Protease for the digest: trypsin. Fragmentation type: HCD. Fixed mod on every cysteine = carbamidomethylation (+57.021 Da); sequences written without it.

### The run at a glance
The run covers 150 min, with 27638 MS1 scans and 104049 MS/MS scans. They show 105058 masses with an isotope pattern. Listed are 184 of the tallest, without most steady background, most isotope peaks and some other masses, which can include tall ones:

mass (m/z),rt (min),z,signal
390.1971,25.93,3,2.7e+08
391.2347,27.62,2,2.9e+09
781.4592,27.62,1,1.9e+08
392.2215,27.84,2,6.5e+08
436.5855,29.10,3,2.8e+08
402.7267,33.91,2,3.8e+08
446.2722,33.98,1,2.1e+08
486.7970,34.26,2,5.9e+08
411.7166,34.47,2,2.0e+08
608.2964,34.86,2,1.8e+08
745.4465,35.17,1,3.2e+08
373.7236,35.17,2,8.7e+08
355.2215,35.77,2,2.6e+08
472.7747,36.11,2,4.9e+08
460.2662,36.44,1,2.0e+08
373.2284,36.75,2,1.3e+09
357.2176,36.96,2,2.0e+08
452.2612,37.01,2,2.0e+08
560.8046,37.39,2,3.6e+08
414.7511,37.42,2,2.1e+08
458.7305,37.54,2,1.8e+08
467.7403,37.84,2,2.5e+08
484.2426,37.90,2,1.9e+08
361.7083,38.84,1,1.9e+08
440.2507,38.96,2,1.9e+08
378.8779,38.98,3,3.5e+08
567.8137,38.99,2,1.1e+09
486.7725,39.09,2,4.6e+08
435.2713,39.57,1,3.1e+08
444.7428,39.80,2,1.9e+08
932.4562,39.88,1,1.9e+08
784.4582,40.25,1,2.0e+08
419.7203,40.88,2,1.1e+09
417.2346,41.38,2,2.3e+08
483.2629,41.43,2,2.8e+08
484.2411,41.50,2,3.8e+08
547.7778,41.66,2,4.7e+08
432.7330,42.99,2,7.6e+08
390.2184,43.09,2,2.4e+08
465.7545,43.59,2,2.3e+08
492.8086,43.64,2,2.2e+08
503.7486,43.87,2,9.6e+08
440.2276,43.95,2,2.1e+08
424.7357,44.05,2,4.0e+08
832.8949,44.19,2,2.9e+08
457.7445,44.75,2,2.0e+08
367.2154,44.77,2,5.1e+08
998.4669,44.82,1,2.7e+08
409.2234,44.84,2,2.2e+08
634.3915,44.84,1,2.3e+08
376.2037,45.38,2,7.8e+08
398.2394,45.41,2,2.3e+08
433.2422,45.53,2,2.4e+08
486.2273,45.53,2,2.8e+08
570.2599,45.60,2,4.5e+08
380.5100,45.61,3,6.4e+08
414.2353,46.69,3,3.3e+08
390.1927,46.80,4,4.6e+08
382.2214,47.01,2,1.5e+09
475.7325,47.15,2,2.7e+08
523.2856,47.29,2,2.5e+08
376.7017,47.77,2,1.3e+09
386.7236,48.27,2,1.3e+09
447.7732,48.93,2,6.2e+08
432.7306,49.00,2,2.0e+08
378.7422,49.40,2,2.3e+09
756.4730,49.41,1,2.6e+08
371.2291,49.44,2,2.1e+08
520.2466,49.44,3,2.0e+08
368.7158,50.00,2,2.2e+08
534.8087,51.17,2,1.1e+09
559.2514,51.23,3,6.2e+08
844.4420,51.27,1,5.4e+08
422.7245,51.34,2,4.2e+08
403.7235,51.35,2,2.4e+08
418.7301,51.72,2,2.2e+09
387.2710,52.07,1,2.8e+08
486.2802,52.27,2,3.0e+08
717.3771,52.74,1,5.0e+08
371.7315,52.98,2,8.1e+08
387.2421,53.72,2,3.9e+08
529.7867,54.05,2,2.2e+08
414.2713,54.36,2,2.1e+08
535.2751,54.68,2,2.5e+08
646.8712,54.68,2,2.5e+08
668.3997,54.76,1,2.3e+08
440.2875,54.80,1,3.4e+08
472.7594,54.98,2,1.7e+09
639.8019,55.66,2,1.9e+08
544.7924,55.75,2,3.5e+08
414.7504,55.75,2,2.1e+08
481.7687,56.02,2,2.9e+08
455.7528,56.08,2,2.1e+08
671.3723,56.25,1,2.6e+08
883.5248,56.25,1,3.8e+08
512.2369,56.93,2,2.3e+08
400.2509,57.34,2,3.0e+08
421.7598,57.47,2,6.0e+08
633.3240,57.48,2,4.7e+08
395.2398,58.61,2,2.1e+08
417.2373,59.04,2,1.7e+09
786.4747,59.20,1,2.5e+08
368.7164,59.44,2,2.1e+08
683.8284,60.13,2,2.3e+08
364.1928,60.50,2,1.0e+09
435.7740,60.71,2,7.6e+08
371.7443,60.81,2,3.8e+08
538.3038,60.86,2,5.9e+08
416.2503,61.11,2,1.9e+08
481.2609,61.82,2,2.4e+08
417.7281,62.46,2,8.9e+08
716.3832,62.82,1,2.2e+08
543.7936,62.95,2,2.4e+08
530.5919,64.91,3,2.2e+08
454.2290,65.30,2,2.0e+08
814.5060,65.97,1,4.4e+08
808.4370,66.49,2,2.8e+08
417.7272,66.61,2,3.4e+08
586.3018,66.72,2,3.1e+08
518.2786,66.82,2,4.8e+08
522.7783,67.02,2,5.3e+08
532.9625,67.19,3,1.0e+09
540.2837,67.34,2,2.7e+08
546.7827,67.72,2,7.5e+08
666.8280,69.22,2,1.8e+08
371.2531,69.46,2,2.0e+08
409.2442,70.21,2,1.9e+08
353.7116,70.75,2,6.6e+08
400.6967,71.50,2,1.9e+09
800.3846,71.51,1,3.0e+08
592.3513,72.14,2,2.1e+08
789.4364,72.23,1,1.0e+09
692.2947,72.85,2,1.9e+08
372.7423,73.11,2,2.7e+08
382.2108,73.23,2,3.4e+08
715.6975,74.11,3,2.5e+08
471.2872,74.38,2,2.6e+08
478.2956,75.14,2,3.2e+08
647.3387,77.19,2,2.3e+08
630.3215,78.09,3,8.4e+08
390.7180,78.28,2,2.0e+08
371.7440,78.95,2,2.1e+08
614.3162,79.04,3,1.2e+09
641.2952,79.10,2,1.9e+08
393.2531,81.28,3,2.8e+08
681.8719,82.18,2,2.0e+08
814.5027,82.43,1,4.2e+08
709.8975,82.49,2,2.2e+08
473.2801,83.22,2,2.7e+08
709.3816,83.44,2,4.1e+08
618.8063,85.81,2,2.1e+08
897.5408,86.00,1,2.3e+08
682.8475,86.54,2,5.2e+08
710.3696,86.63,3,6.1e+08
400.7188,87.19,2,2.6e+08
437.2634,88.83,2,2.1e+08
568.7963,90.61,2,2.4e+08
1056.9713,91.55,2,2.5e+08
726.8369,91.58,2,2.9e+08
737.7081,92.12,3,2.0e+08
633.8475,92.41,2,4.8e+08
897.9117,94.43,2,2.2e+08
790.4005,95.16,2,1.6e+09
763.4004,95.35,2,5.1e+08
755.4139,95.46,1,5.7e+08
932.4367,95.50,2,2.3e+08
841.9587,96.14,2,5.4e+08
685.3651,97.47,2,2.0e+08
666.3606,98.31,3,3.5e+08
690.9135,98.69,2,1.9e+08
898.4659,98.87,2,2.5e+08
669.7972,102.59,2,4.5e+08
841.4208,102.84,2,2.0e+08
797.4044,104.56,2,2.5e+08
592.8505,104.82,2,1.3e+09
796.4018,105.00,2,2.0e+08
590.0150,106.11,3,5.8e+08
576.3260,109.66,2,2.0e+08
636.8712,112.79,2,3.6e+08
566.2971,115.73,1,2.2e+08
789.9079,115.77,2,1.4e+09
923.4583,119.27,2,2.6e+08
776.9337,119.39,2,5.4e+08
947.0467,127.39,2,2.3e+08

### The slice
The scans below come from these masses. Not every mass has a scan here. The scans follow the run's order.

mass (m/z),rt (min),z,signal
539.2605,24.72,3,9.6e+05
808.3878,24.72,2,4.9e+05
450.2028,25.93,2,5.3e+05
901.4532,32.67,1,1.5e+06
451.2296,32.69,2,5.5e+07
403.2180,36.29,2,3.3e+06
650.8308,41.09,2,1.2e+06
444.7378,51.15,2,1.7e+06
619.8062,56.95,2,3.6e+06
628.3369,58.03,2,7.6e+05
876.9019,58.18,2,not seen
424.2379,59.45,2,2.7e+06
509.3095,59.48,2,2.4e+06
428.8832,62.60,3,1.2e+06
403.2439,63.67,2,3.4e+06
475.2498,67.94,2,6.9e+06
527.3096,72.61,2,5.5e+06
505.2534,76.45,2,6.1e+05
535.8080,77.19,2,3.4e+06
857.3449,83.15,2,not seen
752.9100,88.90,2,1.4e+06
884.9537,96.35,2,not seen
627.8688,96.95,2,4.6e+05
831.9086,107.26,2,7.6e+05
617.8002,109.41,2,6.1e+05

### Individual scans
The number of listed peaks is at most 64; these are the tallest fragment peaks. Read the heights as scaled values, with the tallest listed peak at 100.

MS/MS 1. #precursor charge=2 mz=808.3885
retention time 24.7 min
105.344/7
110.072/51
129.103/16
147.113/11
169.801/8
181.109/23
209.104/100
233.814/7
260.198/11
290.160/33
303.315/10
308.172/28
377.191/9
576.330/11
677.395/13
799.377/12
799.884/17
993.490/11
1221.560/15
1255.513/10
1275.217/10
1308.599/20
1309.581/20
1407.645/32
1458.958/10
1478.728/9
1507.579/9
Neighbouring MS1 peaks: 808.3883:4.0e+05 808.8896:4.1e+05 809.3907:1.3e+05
Fragment ions:
147.11,y1 +K
260.20,y2 +L
576.33,y5 +SQT
677.40,y6 +T
993.49,y9 +NSD
1221.56,y11 +NN
1308.60,y12 +S
1407.65,y13 +V
1478.73,y14 +A
209.10,b2 +HA
308.17,b3 +V
1255.51,b12
129.10,y1-18
290.16,b3-18
377.19,b4-18
181.11,a2
799.38,p-18^2
799.88,p-17^2
110.07,imm H
Sequence: HAVSNNNSDTSQTLK
Confidence in the match: almost certain

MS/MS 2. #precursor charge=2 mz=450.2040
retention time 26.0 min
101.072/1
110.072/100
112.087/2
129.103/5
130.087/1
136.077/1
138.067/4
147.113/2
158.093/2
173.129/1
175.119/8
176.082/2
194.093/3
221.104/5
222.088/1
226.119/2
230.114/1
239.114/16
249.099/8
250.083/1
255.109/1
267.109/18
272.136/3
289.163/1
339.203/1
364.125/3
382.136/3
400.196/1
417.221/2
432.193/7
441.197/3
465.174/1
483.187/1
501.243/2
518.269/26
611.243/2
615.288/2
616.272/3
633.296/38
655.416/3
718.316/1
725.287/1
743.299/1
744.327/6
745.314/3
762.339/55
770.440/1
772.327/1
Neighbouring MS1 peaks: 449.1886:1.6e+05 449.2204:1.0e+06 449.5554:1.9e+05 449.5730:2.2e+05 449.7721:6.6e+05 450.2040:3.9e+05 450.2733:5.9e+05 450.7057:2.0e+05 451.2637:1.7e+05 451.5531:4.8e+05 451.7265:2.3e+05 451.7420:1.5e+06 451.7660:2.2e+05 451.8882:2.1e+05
Fragment ions:
175.12,y1 +R
289.16,y2 +N
417.22,y3 +Q
518.27,y4 +T
633.30,y5 +D
762.34,y6 +E
267.11,b2 +HE
382.14,b3 +D
483.19,b4 +T
611.24,b5 +Q
725.29,b6 +N
158.09,y1-17
272.14,y2-17
400.20,y3-17
501.24,y4-17
615.29,y5-18
616.27,y5-17
744.33,y6-18
745.31,y6-17
249.10,b2-18
364.13,b3-18
465.17,b4-18
239.11,a2
441.20,p-18^2
230.11,internal TQ
101.07,imm Q
110.07,imm H
112.09,imm R-17
Sequence: HEDTQNR
Confidence in the match: almost certain

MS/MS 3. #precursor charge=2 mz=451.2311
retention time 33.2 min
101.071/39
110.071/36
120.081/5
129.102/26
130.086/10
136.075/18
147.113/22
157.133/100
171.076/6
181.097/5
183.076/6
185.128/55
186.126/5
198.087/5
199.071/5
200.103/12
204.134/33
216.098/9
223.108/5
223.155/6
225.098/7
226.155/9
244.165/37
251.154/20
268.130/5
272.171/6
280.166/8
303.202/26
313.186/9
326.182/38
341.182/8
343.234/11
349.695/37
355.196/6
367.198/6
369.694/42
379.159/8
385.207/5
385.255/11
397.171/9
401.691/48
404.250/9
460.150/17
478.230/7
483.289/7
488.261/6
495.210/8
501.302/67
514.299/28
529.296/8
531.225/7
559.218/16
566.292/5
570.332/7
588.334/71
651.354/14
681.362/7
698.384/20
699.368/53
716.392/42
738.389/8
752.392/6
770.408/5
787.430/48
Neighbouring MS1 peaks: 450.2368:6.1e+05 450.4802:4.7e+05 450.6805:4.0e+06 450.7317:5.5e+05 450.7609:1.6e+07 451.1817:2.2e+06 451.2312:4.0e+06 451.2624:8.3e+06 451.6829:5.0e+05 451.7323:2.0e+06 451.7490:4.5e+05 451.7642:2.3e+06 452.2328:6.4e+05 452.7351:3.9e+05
Fragment ions:
272.17,y2 +PR
385.26,y3 +L
514.30,y4 +E
651.35,y5 +H
326.18,y5^2
738.39,y6 +S
369.69,y6^2
223.11,a2
110.07,imm H
136.08,imm Y
Sequence: YSHELPR
Confidence in the match: almost certain

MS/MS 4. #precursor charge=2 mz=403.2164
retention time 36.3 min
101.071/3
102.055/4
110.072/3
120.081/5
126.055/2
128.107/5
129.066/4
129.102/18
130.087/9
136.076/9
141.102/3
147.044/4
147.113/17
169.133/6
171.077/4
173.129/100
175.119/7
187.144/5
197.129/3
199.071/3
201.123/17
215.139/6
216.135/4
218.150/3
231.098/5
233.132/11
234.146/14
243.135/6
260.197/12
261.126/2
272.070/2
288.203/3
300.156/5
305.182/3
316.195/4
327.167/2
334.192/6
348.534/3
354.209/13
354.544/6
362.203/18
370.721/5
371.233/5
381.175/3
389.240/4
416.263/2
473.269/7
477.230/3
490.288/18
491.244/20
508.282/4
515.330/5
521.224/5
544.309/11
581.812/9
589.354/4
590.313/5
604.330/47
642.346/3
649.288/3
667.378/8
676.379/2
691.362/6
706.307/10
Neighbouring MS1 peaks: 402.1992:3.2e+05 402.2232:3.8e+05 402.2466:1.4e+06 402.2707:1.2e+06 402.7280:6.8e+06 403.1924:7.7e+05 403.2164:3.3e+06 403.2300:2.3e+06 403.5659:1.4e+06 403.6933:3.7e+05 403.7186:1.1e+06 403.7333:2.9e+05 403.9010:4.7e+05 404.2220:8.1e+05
Fragment ions:
147.11,y1 +K
260.20,y2 +I
389.24,y3 +E
490.29,y4 +T
589.35,y5 +V
129.10,y1-18
130.09,y1-17
371.23,y3-18
199.07,b2-18
102.06,a1
Sequence: ESVTEIK
Confidence in the match: almost certain

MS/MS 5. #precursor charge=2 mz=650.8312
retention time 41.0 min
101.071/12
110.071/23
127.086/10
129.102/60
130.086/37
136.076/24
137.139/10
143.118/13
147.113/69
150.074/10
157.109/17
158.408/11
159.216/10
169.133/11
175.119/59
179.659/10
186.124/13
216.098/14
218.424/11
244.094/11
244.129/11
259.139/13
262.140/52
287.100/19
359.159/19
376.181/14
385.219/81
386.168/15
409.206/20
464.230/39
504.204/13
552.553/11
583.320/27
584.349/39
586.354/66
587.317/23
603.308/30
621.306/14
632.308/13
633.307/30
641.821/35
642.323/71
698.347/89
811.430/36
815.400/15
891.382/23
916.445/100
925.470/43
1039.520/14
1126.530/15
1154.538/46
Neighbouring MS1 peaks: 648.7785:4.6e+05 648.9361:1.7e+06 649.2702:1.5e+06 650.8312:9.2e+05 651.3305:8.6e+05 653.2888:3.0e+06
Fragment ions:
147.11,y1 +K
262.14,y2 +D
376.18,y3 +N
603.31,y5 +IN
583.32,b5
698.35,b6 +D
811.43,b7 +I
925.47,b8 +N
1039.52,b9 +N
1154.54,b10 +D
129.10,y1-18
130.09,y1-17
244.13,y2-18
359.16,y3-17
1126.53,y10-18
641.82,p-18^2
642.32,p-17^2
Sequence: RPTIDDINNDK
Confidence in the match: almost certain

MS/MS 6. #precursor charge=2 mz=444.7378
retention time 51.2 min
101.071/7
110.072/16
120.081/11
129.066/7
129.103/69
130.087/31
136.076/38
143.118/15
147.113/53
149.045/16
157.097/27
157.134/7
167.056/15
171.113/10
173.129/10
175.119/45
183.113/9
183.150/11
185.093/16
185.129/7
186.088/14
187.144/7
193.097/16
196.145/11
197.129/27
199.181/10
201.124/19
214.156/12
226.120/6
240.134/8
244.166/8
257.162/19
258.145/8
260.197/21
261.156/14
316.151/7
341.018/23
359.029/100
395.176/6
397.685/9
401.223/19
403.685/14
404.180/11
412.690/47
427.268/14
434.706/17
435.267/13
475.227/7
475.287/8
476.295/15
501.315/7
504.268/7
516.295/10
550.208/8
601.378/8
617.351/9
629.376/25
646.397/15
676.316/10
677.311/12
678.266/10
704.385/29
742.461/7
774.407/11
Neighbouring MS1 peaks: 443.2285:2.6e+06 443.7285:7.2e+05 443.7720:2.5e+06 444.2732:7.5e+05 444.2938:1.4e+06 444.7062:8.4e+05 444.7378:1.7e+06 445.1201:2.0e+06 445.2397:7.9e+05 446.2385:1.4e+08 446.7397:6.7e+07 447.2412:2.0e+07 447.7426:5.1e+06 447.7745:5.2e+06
Fragment ions:
147.11,y1 +K
504.27,y4 +DIE
617.35,y5 +I
704.39,y6 +S
401.22,y7^2 +P
185.09,b2 +SP
129.10,y1-18
130.09,y1-17
258.15,y2-18
157.10,a2
Sequence: SPSIDIEK
Confidence in the match: almost certain

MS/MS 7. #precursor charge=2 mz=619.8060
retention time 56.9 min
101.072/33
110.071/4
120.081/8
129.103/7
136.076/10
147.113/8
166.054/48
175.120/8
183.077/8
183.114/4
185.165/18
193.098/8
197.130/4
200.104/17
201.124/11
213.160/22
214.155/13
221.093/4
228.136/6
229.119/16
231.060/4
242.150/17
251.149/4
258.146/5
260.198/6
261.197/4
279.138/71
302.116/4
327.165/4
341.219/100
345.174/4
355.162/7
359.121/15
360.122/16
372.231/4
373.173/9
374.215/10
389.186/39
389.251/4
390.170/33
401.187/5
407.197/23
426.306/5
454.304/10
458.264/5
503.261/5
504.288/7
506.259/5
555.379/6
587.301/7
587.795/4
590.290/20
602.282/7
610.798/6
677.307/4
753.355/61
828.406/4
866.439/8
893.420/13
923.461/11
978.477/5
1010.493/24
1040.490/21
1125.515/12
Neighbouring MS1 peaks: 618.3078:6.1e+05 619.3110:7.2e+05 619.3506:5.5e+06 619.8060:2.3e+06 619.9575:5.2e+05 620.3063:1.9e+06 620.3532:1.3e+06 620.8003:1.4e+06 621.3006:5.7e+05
Fragment ions:
175.12,y1 +R
374.22,y3 +AQ
503.26,y4 +E
590.29,y5 +S
753.36,y6 +Y
866.44,y7 +I
923.46,y8 +G
1010.49,y9 +S
1125.52,y10 +D
229.12,b2 +LD
373.17,b4 +SG
355.16,b4-18
201.12,a2
610.80,p-18^2
258.15,internal SGI
101.07,imm Q
136.08,imm Y
Sequence: LDSGIYSEAQR
Confidence in the match: almost certain

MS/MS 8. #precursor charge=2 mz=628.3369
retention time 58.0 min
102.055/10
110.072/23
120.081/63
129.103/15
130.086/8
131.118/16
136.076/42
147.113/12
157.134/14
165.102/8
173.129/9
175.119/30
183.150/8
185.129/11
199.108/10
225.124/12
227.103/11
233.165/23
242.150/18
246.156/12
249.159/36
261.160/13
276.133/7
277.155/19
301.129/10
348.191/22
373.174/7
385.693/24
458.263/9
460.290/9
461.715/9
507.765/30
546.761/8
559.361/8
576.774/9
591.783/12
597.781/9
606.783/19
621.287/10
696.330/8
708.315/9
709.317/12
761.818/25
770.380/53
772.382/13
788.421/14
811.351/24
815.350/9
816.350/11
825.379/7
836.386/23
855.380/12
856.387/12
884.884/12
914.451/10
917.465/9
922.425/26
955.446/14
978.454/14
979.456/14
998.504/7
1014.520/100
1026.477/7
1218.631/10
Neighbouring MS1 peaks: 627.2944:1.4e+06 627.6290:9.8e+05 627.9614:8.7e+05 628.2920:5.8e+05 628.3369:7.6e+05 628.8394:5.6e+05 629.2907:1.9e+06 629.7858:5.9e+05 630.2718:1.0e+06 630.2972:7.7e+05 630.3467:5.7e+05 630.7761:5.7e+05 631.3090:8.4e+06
Fragment ions:
175.12,y1 +R
246.16,y2 +A
460.29,y4 +IT
559.36,y5 +V
788.42,y7 +ND
917.47,y8 +E
1014.52,y9 +P
507.77,y9^2
242.15,b2 +IQ
225.12,b2-17
102.06,imm E
Sequence: IQPENDVITAR
Confidence in the match: almost certain

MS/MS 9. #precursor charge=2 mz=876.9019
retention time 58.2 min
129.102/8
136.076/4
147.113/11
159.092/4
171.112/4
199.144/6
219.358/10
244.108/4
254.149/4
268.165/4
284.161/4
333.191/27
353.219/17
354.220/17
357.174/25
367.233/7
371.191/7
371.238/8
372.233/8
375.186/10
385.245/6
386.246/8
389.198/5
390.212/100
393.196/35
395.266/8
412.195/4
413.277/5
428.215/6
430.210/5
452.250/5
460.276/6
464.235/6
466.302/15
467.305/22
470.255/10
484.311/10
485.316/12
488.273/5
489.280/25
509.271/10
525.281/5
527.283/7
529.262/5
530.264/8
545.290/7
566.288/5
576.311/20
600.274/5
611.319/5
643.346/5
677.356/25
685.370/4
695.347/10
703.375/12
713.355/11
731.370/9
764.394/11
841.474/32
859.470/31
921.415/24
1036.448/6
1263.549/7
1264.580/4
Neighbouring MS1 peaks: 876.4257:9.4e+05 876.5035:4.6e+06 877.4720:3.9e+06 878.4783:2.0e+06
Fragment ions:
921.42,y7
1036.45,y8 +D
600.27,b6-18
171.11,a2
136.08,imm Y
Sequence: TPYQGAVDPHGEYYR
Confidence in the match: about even

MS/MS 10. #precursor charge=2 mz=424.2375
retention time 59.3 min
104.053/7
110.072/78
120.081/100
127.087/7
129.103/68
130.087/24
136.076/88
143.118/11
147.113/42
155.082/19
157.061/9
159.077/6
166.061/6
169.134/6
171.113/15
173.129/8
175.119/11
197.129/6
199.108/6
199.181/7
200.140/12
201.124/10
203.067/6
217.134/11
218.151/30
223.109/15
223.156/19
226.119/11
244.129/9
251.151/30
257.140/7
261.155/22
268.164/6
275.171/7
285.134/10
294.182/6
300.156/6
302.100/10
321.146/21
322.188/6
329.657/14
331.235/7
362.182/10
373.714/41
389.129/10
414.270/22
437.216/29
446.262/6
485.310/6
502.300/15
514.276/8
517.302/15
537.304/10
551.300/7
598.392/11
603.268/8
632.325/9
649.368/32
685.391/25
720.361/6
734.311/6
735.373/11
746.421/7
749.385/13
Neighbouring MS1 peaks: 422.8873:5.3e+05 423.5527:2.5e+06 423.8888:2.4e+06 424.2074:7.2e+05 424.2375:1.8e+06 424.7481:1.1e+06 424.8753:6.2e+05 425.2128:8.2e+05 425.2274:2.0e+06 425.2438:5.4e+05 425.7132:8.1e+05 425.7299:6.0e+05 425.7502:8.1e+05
Fragment ions:
147.11,y1 +K
218.15,y2 +A
275.17,y3 +G
502.30,y5 +NI
649.37,y6 +F
746.42,y7 +P
373.71,y7^2
199.11,b2 +TP
129.10,y1-18
130.09,y1-17
200.14,y2-18
201.12,y2-17
171.11,a2
120.08,imm F
Sequence: TPFNIGAK
Confidence in the match: almost certain

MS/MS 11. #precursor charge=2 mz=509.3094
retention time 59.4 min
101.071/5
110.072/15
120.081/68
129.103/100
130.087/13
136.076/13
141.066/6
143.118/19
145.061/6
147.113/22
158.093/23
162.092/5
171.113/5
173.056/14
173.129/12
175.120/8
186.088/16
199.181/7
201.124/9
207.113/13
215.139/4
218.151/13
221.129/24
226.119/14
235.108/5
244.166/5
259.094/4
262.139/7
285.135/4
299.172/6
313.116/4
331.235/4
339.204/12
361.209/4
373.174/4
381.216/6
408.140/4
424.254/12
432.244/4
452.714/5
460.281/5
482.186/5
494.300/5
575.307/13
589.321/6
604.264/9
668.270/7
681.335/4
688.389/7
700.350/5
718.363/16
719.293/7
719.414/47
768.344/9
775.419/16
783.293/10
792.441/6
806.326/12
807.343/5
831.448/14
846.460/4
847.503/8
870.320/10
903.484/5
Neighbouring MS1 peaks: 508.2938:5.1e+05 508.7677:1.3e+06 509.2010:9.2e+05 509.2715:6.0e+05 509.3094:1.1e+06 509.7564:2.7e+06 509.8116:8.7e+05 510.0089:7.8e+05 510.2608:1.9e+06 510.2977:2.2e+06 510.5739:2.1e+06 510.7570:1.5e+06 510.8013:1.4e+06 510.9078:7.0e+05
Fragment ions:
147.11,y1 +K
218.15,y2 +A
381.22,y3 +Y
494.30,y4 +I
719.41,y6 +PQ
847.50,y7 +K
424.25,y7^2
171.11,b2 +GI
129.10,y1-18
130.09,y1-17
201.12,y2-17
143.12,a2
339.20,internal PQI
101.07,imm Q
136.08,imm Y
Sequence: GIKPQIYAK
Confidence in the match: almost certain

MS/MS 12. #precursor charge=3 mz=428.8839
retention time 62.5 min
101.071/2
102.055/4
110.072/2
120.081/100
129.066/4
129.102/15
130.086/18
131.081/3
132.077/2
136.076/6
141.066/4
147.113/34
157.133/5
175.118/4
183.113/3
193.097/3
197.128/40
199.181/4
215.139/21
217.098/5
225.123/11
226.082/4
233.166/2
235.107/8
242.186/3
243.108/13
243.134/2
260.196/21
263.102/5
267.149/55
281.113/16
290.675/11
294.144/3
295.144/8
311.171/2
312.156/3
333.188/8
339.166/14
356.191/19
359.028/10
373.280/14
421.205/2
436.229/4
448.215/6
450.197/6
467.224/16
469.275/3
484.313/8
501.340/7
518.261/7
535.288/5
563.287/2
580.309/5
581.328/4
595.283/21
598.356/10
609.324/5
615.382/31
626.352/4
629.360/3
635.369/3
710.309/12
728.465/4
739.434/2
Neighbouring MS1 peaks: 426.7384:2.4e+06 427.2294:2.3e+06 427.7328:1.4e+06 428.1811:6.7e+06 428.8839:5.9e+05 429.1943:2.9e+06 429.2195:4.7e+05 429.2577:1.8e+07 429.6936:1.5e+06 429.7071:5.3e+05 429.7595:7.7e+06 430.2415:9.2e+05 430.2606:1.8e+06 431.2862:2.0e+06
Fragment ions: no ion series assigned
Sequence: no confident match

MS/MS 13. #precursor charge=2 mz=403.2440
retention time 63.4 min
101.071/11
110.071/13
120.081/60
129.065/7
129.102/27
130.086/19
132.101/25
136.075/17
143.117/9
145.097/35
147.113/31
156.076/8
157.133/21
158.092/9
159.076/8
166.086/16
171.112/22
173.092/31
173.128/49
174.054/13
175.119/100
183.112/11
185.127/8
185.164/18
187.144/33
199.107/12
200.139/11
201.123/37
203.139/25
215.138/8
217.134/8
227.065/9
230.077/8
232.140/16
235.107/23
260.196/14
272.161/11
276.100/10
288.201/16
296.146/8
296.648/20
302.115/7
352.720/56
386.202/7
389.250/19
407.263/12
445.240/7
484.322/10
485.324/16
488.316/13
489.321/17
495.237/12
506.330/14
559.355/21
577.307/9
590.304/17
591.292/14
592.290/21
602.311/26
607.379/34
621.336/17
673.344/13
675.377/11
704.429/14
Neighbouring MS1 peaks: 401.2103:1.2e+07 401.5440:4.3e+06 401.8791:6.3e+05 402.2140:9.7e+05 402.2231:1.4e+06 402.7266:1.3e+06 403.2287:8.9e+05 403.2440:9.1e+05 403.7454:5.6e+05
Fragment ions:
147.11,y1 +K
260.20,y2 +L
407.26,y3 +F
506.33,y4 +V
607.38,y5 +T
704.43,y6 +P
352.72,y6^2
199.11,b2 +TP
129.10,y1-18
130.09,y1-17
389.25,y3-18
171.11,a2
272.16,a3
445.24,internal PTVF
120.08,imm F
Sequence: TPTVFLK
Confidence in the match: almost certain

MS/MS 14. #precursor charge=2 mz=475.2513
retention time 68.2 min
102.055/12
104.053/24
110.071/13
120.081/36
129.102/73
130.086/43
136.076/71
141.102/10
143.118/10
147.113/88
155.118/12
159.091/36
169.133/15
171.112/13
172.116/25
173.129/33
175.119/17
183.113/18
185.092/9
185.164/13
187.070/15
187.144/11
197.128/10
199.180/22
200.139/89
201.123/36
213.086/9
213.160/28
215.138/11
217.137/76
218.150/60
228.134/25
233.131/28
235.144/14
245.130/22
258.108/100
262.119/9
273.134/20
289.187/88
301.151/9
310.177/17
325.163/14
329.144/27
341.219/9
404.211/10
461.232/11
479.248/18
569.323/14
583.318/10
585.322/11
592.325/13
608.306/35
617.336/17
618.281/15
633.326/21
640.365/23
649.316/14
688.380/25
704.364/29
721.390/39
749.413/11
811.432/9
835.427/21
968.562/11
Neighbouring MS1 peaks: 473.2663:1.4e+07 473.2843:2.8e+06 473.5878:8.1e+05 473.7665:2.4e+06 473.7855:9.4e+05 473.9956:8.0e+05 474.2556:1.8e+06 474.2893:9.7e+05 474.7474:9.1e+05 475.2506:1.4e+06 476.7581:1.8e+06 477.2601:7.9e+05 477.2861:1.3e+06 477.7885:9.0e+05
Fragment ions: no ion series assigned
Sequence: unidentified

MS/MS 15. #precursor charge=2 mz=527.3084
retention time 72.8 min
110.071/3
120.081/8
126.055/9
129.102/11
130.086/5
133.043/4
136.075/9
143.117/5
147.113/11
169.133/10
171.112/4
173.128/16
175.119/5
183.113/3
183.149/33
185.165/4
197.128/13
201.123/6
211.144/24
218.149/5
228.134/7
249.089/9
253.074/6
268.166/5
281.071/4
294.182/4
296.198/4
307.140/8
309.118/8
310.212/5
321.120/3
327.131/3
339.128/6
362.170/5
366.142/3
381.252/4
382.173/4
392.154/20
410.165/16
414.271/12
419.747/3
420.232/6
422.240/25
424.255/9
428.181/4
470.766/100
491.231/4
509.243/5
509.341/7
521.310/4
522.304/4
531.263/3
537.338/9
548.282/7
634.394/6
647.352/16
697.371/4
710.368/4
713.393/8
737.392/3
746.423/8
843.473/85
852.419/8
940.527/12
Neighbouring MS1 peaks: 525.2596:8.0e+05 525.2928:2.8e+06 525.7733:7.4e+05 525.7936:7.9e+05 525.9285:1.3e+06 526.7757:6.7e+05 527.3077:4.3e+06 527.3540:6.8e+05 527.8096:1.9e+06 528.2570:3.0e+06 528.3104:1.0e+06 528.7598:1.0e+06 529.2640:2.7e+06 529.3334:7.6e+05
Fragment ions:
147.11,y1 +K
307.14,y2 +C
420.23,y3 +L
548.28,y4 +Q
647.35,y5 +V
746.42,y6 +V
843.47,y7 +P
422.24,y7^2
940.53,y8 +P
470.77,y8^2
211.14,b2 +IP
634.39,b6
129.10,y1-18
130.09,y1-17
531.26,y4-17
183.15,a2
169.13,internal PV-28
197.13,internal PV
228.13,internal VQ
294.18,internal PPV
296.20,internal PVV
424.26,internal PVVQ
521.31,internal PPVVQ
537.34,internal PVVQL
697.37,internal PVVQLC
133.04,imm C(cam)
Sequence: IPPVVQLCK
Confidence in the match: almost certain

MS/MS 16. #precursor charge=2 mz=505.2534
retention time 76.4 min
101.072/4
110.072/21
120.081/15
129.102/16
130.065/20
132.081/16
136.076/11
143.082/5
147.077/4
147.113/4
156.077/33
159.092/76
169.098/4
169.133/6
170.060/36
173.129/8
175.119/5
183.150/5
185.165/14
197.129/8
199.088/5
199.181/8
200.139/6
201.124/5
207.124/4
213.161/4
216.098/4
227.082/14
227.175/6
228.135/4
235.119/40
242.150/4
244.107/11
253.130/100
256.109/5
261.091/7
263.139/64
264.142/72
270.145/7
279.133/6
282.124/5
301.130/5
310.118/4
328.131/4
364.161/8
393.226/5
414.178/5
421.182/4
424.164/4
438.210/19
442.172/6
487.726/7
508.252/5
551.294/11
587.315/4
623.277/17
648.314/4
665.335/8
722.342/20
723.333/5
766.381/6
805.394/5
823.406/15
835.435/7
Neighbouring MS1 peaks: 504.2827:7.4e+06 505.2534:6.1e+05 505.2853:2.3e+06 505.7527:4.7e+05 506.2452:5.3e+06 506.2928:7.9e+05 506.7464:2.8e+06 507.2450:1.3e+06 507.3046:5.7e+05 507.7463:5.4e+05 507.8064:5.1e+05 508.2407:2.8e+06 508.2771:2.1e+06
Fragment ions:
175.12,y1 +R
393.23,y3 +FA
508.25,y4 +D
623.28,y5 +D
722.34,y6 +V
835.44,y7 +L
270.15,b3-18
147.08,a2
120.08,imm F
Sequence: SSLVDDFAR
Confidence in the match: highly likely

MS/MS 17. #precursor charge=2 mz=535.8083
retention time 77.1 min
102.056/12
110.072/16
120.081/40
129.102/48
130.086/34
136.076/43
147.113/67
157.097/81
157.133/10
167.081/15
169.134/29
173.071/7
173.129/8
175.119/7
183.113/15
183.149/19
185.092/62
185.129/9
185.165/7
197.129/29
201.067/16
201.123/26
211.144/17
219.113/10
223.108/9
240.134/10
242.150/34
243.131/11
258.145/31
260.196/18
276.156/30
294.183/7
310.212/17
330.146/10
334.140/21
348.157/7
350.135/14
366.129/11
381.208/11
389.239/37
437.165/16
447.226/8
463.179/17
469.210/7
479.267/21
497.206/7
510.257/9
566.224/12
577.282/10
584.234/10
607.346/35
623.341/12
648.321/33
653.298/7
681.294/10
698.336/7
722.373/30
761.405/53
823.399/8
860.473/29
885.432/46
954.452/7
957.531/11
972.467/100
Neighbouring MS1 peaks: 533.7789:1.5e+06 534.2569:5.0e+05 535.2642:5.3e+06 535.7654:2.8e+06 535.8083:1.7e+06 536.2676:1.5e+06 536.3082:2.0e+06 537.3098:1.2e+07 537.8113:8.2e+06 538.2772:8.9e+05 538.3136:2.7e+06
Fragment ions:
147.11,y1 +K
260.20,y2 +L
577.28,y5 +SDD
648.32,y6 +A
761.41,y7 +I
381.21,y7^2
860.47,y8 +V
957.53,y9 +P
479.27,y9^2
211.14,b2 +LP
310.21,b3 +V
129.10,y1-18
130.09,y1-17
183.15,a2
Sequence: LPVIASDDLK
Confidence in the match: almost certain

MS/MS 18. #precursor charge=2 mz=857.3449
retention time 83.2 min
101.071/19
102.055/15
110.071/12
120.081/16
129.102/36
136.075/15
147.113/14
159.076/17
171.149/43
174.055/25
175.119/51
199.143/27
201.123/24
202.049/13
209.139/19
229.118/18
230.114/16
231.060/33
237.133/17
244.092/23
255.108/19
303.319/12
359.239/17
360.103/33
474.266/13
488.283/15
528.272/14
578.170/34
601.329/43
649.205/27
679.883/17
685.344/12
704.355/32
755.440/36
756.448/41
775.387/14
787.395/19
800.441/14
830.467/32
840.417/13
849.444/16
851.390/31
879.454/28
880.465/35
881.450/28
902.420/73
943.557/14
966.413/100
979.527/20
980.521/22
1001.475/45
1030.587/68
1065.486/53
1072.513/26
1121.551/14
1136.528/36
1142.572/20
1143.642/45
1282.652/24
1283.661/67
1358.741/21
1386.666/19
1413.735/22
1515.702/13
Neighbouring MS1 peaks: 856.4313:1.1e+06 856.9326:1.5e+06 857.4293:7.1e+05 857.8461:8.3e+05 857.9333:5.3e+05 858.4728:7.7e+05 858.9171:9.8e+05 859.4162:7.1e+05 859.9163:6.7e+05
Fragment ions: no ion series assigned
Sequence: unassigned

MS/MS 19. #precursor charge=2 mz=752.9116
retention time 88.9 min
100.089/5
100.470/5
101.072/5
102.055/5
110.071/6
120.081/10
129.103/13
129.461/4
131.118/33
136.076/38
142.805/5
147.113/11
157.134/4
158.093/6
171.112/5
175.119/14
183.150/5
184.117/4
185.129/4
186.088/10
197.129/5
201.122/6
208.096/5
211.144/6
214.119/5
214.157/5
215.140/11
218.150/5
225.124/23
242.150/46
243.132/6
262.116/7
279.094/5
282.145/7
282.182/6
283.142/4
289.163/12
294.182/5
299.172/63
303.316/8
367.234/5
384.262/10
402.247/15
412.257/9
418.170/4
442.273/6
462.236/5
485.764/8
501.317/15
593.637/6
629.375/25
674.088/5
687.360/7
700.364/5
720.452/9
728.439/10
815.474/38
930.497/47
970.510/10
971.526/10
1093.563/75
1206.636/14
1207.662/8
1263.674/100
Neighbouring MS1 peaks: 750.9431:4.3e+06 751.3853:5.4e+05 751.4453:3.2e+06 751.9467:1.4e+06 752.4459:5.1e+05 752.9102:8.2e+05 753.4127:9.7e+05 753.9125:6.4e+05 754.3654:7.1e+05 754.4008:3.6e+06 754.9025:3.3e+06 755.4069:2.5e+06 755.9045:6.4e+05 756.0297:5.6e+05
Fragment ions:
175.12,y1 +R
289.16,y2 +N
402.25,y3 +I
501.32,y4 +V
629.38,y5 +Q
728.44,y6 +V
815.47,y7 +S
930.50,y8 +D
1093.56,y9 +Y
1206.64,y10 +L
1263.67,y11 +G
242.15,b2 +LQ
299.17,b3 +G
412.26,b4 +L
158.09,y1-17
687.36,y12-18^2
225.12,b2-17
282.15,b3-17
214.16,a2
384.26,a4
171.11,internal GL
186.09,internal QG
462.24,internal QGLY
101.07,imm Q
136.08,imm Y
Sequence: LQGLYDSVQVINR
Confidence in the match: almost certain

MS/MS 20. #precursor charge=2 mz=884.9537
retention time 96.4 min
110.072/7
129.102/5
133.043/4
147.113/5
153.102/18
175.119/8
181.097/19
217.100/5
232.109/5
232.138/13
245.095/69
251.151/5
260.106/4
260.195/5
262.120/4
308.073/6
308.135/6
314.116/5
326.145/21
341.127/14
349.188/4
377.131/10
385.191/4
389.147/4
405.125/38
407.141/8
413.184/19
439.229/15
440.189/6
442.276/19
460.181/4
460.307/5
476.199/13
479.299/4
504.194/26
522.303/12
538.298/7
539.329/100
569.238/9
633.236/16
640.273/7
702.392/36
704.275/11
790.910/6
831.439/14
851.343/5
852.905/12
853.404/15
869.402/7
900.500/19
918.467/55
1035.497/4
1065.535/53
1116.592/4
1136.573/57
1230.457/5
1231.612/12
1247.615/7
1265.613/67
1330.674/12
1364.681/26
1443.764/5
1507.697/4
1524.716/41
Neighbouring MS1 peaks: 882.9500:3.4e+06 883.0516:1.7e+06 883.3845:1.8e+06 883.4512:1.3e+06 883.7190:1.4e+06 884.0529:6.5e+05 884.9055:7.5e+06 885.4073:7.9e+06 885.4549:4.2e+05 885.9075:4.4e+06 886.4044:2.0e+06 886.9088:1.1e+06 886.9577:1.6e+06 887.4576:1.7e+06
Fragment ions:
147.11,y1 +K
260.20,y2 +I
460.31,y4 +SI
900.50,y8
1116.59,y10 +TD
1231.61,y11 +D
1330.67,y12 +V
1443.76,y13 +L
790.91,y14^2 +H
326.15,b3 +TSH
439.23,b4 +L
538.30,b5 +V
869.40,b8 +DTD
129.10,y1-18
308.14,b3-18
110.07,imm H
Sequence: TSHLVDTDPEVDSIIK
Confidence in the match: highly likely

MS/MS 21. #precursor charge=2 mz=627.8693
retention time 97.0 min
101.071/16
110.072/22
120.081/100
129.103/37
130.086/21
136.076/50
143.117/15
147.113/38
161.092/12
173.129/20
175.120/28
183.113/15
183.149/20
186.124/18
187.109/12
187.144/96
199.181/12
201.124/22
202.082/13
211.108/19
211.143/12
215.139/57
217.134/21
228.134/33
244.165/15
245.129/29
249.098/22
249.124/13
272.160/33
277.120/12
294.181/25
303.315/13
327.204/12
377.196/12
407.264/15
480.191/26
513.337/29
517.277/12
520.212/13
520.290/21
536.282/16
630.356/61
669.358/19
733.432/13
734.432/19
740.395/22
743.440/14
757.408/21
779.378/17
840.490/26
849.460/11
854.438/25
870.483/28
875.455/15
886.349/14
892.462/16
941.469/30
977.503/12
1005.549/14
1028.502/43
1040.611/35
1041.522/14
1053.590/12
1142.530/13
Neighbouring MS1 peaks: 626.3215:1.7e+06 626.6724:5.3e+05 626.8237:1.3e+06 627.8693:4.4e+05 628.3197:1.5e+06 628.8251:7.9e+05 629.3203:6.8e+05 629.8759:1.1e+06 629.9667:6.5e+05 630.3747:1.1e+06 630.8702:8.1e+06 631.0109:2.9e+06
Fragment ions:
147.11,y1 +K
513.34,y5
757.41,y7 +ED
870.48,y8 +I
215.14,b2 +TL
272.16,b3 +G
129.10,y1-18
130.09,y1-17
187.14,a2
244.17,a3
Sequence: TLGIIEDPVGIK
Confidence in the match: almost certain

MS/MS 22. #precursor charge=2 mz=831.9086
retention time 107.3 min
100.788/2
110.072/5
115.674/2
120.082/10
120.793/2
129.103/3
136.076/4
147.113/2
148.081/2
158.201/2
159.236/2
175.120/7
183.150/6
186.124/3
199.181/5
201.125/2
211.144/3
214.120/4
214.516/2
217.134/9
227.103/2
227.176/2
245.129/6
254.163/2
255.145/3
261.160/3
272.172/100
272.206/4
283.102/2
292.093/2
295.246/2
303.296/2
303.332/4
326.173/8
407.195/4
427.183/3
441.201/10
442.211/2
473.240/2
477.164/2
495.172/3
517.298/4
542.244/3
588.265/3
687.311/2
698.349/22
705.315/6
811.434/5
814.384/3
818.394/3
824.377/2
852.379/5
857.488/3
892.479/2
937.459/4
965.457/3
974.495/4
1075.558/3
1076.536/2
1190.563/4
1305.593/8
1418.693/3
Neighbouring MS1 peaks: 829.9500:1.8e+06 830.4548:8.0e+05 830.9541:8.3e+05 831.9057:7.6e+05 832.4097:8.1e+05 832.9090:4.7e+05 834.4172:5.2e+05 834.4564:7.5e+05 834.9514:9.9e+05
Fragment ions:
175.12,y1 +R
272.17,y2 +P
698.35,y6
811.43,y7 +I
974.50,y8 +Y
1190.56,y10 +DT
1305.59,y11 +D
1418.69,y12 +L
245.13,b2 +FP
473.24,b4 +LD
588.27,b5 +D
852.38,b7 +TY
965.46,b8 +I
254.16,y2-18
255.15,y2-17
217.13,a2
183.15,internal PL-28
211.14,internal PL
326.17,internal PLD
427.18,internal PVDD
441.20,internal PLDD
495.17,internal DDTY
542.24,internal PLDDT
705.32,internal PLDDTY
120.08,imm F
136.08,imm Y
Sequence: FPLDDTYIPVDDPR
Confidence in the match: almost certain

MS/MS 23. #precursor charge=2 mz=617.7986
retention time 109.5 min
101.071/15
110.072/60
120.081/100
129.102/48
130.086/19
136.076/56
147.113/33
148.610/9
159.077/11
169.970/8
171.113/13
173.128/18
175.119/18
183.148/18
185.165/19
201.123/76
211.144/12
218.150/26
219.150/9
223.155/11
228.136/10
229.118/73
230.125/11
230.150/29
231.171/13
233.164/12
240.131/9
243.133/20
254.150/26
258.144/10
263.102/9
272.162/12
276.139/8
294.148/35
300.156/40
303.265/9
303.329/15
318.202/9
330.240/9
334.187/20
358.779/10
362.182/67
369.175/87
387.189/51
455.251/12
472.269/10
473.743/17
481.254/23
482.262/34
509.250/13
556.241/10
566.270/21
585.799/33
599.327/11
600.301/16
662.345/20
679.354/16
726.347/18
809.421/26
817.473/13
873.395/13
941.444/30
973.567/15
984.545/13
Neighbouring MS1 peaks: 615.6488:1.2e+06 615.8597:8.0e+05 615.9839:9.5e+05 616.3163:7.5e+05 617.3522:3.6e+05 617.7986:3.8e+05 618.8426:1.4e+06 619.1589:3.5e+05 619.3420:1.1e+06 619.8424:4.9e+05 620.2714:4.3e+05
Fragment ions:
147.11,y1 +K
294.15,y2 +M[+15.9949]
556.24,y4 +FD
726.35,y6 +GL
362.18,b3 +[-17.0265]-QLH
509.25,b4 +F
566.27,b5 +G
679.35,b6 +L
941.44,b8 +FD
129.10,y1-18
130.09,y1-17
230.15,y2-64
276.14,y2-18
662.35,y6-64
809.42,y7-64
334.19,a3
481.25,a4
585.80,p-64^2
101.07,imm Q
110.07,imm H
120.08,imm F
Sequence: [-17.0265]-QLHFGLFDM[+15.9949]K
Confidence in the match: almost certain

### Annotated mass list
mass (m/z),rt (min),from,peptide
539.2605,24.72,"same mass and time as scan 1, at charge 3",HAVSNNNSDTSQTLK
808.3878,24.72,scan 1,HAVSNNNSDTSQTLK
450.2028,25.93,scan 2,HEDTQNR
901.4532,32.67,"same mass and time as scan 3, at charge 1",YSHELPR
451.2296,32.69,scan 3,YSHELPR
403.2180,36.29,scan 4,ESVTEIK
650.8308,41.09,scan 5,RPTIDDINNDK
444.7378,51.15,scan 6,SPSIDIEK
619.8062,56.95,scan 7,LDSGIYSEAQR
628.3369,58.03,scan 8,IQPENDVITAR
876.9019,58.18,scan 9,TPYQGAVDPHGEYYR (uncertain)
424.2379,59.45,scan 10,TPFNIGAK
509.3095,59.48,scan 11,GIKPQIYAK
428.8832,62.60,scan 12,no label
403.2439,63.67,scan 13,TPTVFLK
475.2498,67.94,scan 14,no label
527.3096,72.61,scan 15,IPPVVQLCK
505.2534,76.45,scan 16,SSLVDDFAR
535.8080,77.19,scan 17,LPVIASDDLK
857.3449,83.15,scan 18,no label
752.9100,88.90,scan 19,LQGLYDSVQVINR
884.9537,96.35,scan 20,TSHLVDTDPEVDSIIK
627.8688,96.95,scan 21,TLGIIEDPVGIK
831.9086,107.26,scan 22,FPLDDTYIPVDDPR
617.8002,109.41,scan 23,[-17.0265]-QLHFGLFDM[+15.9949]K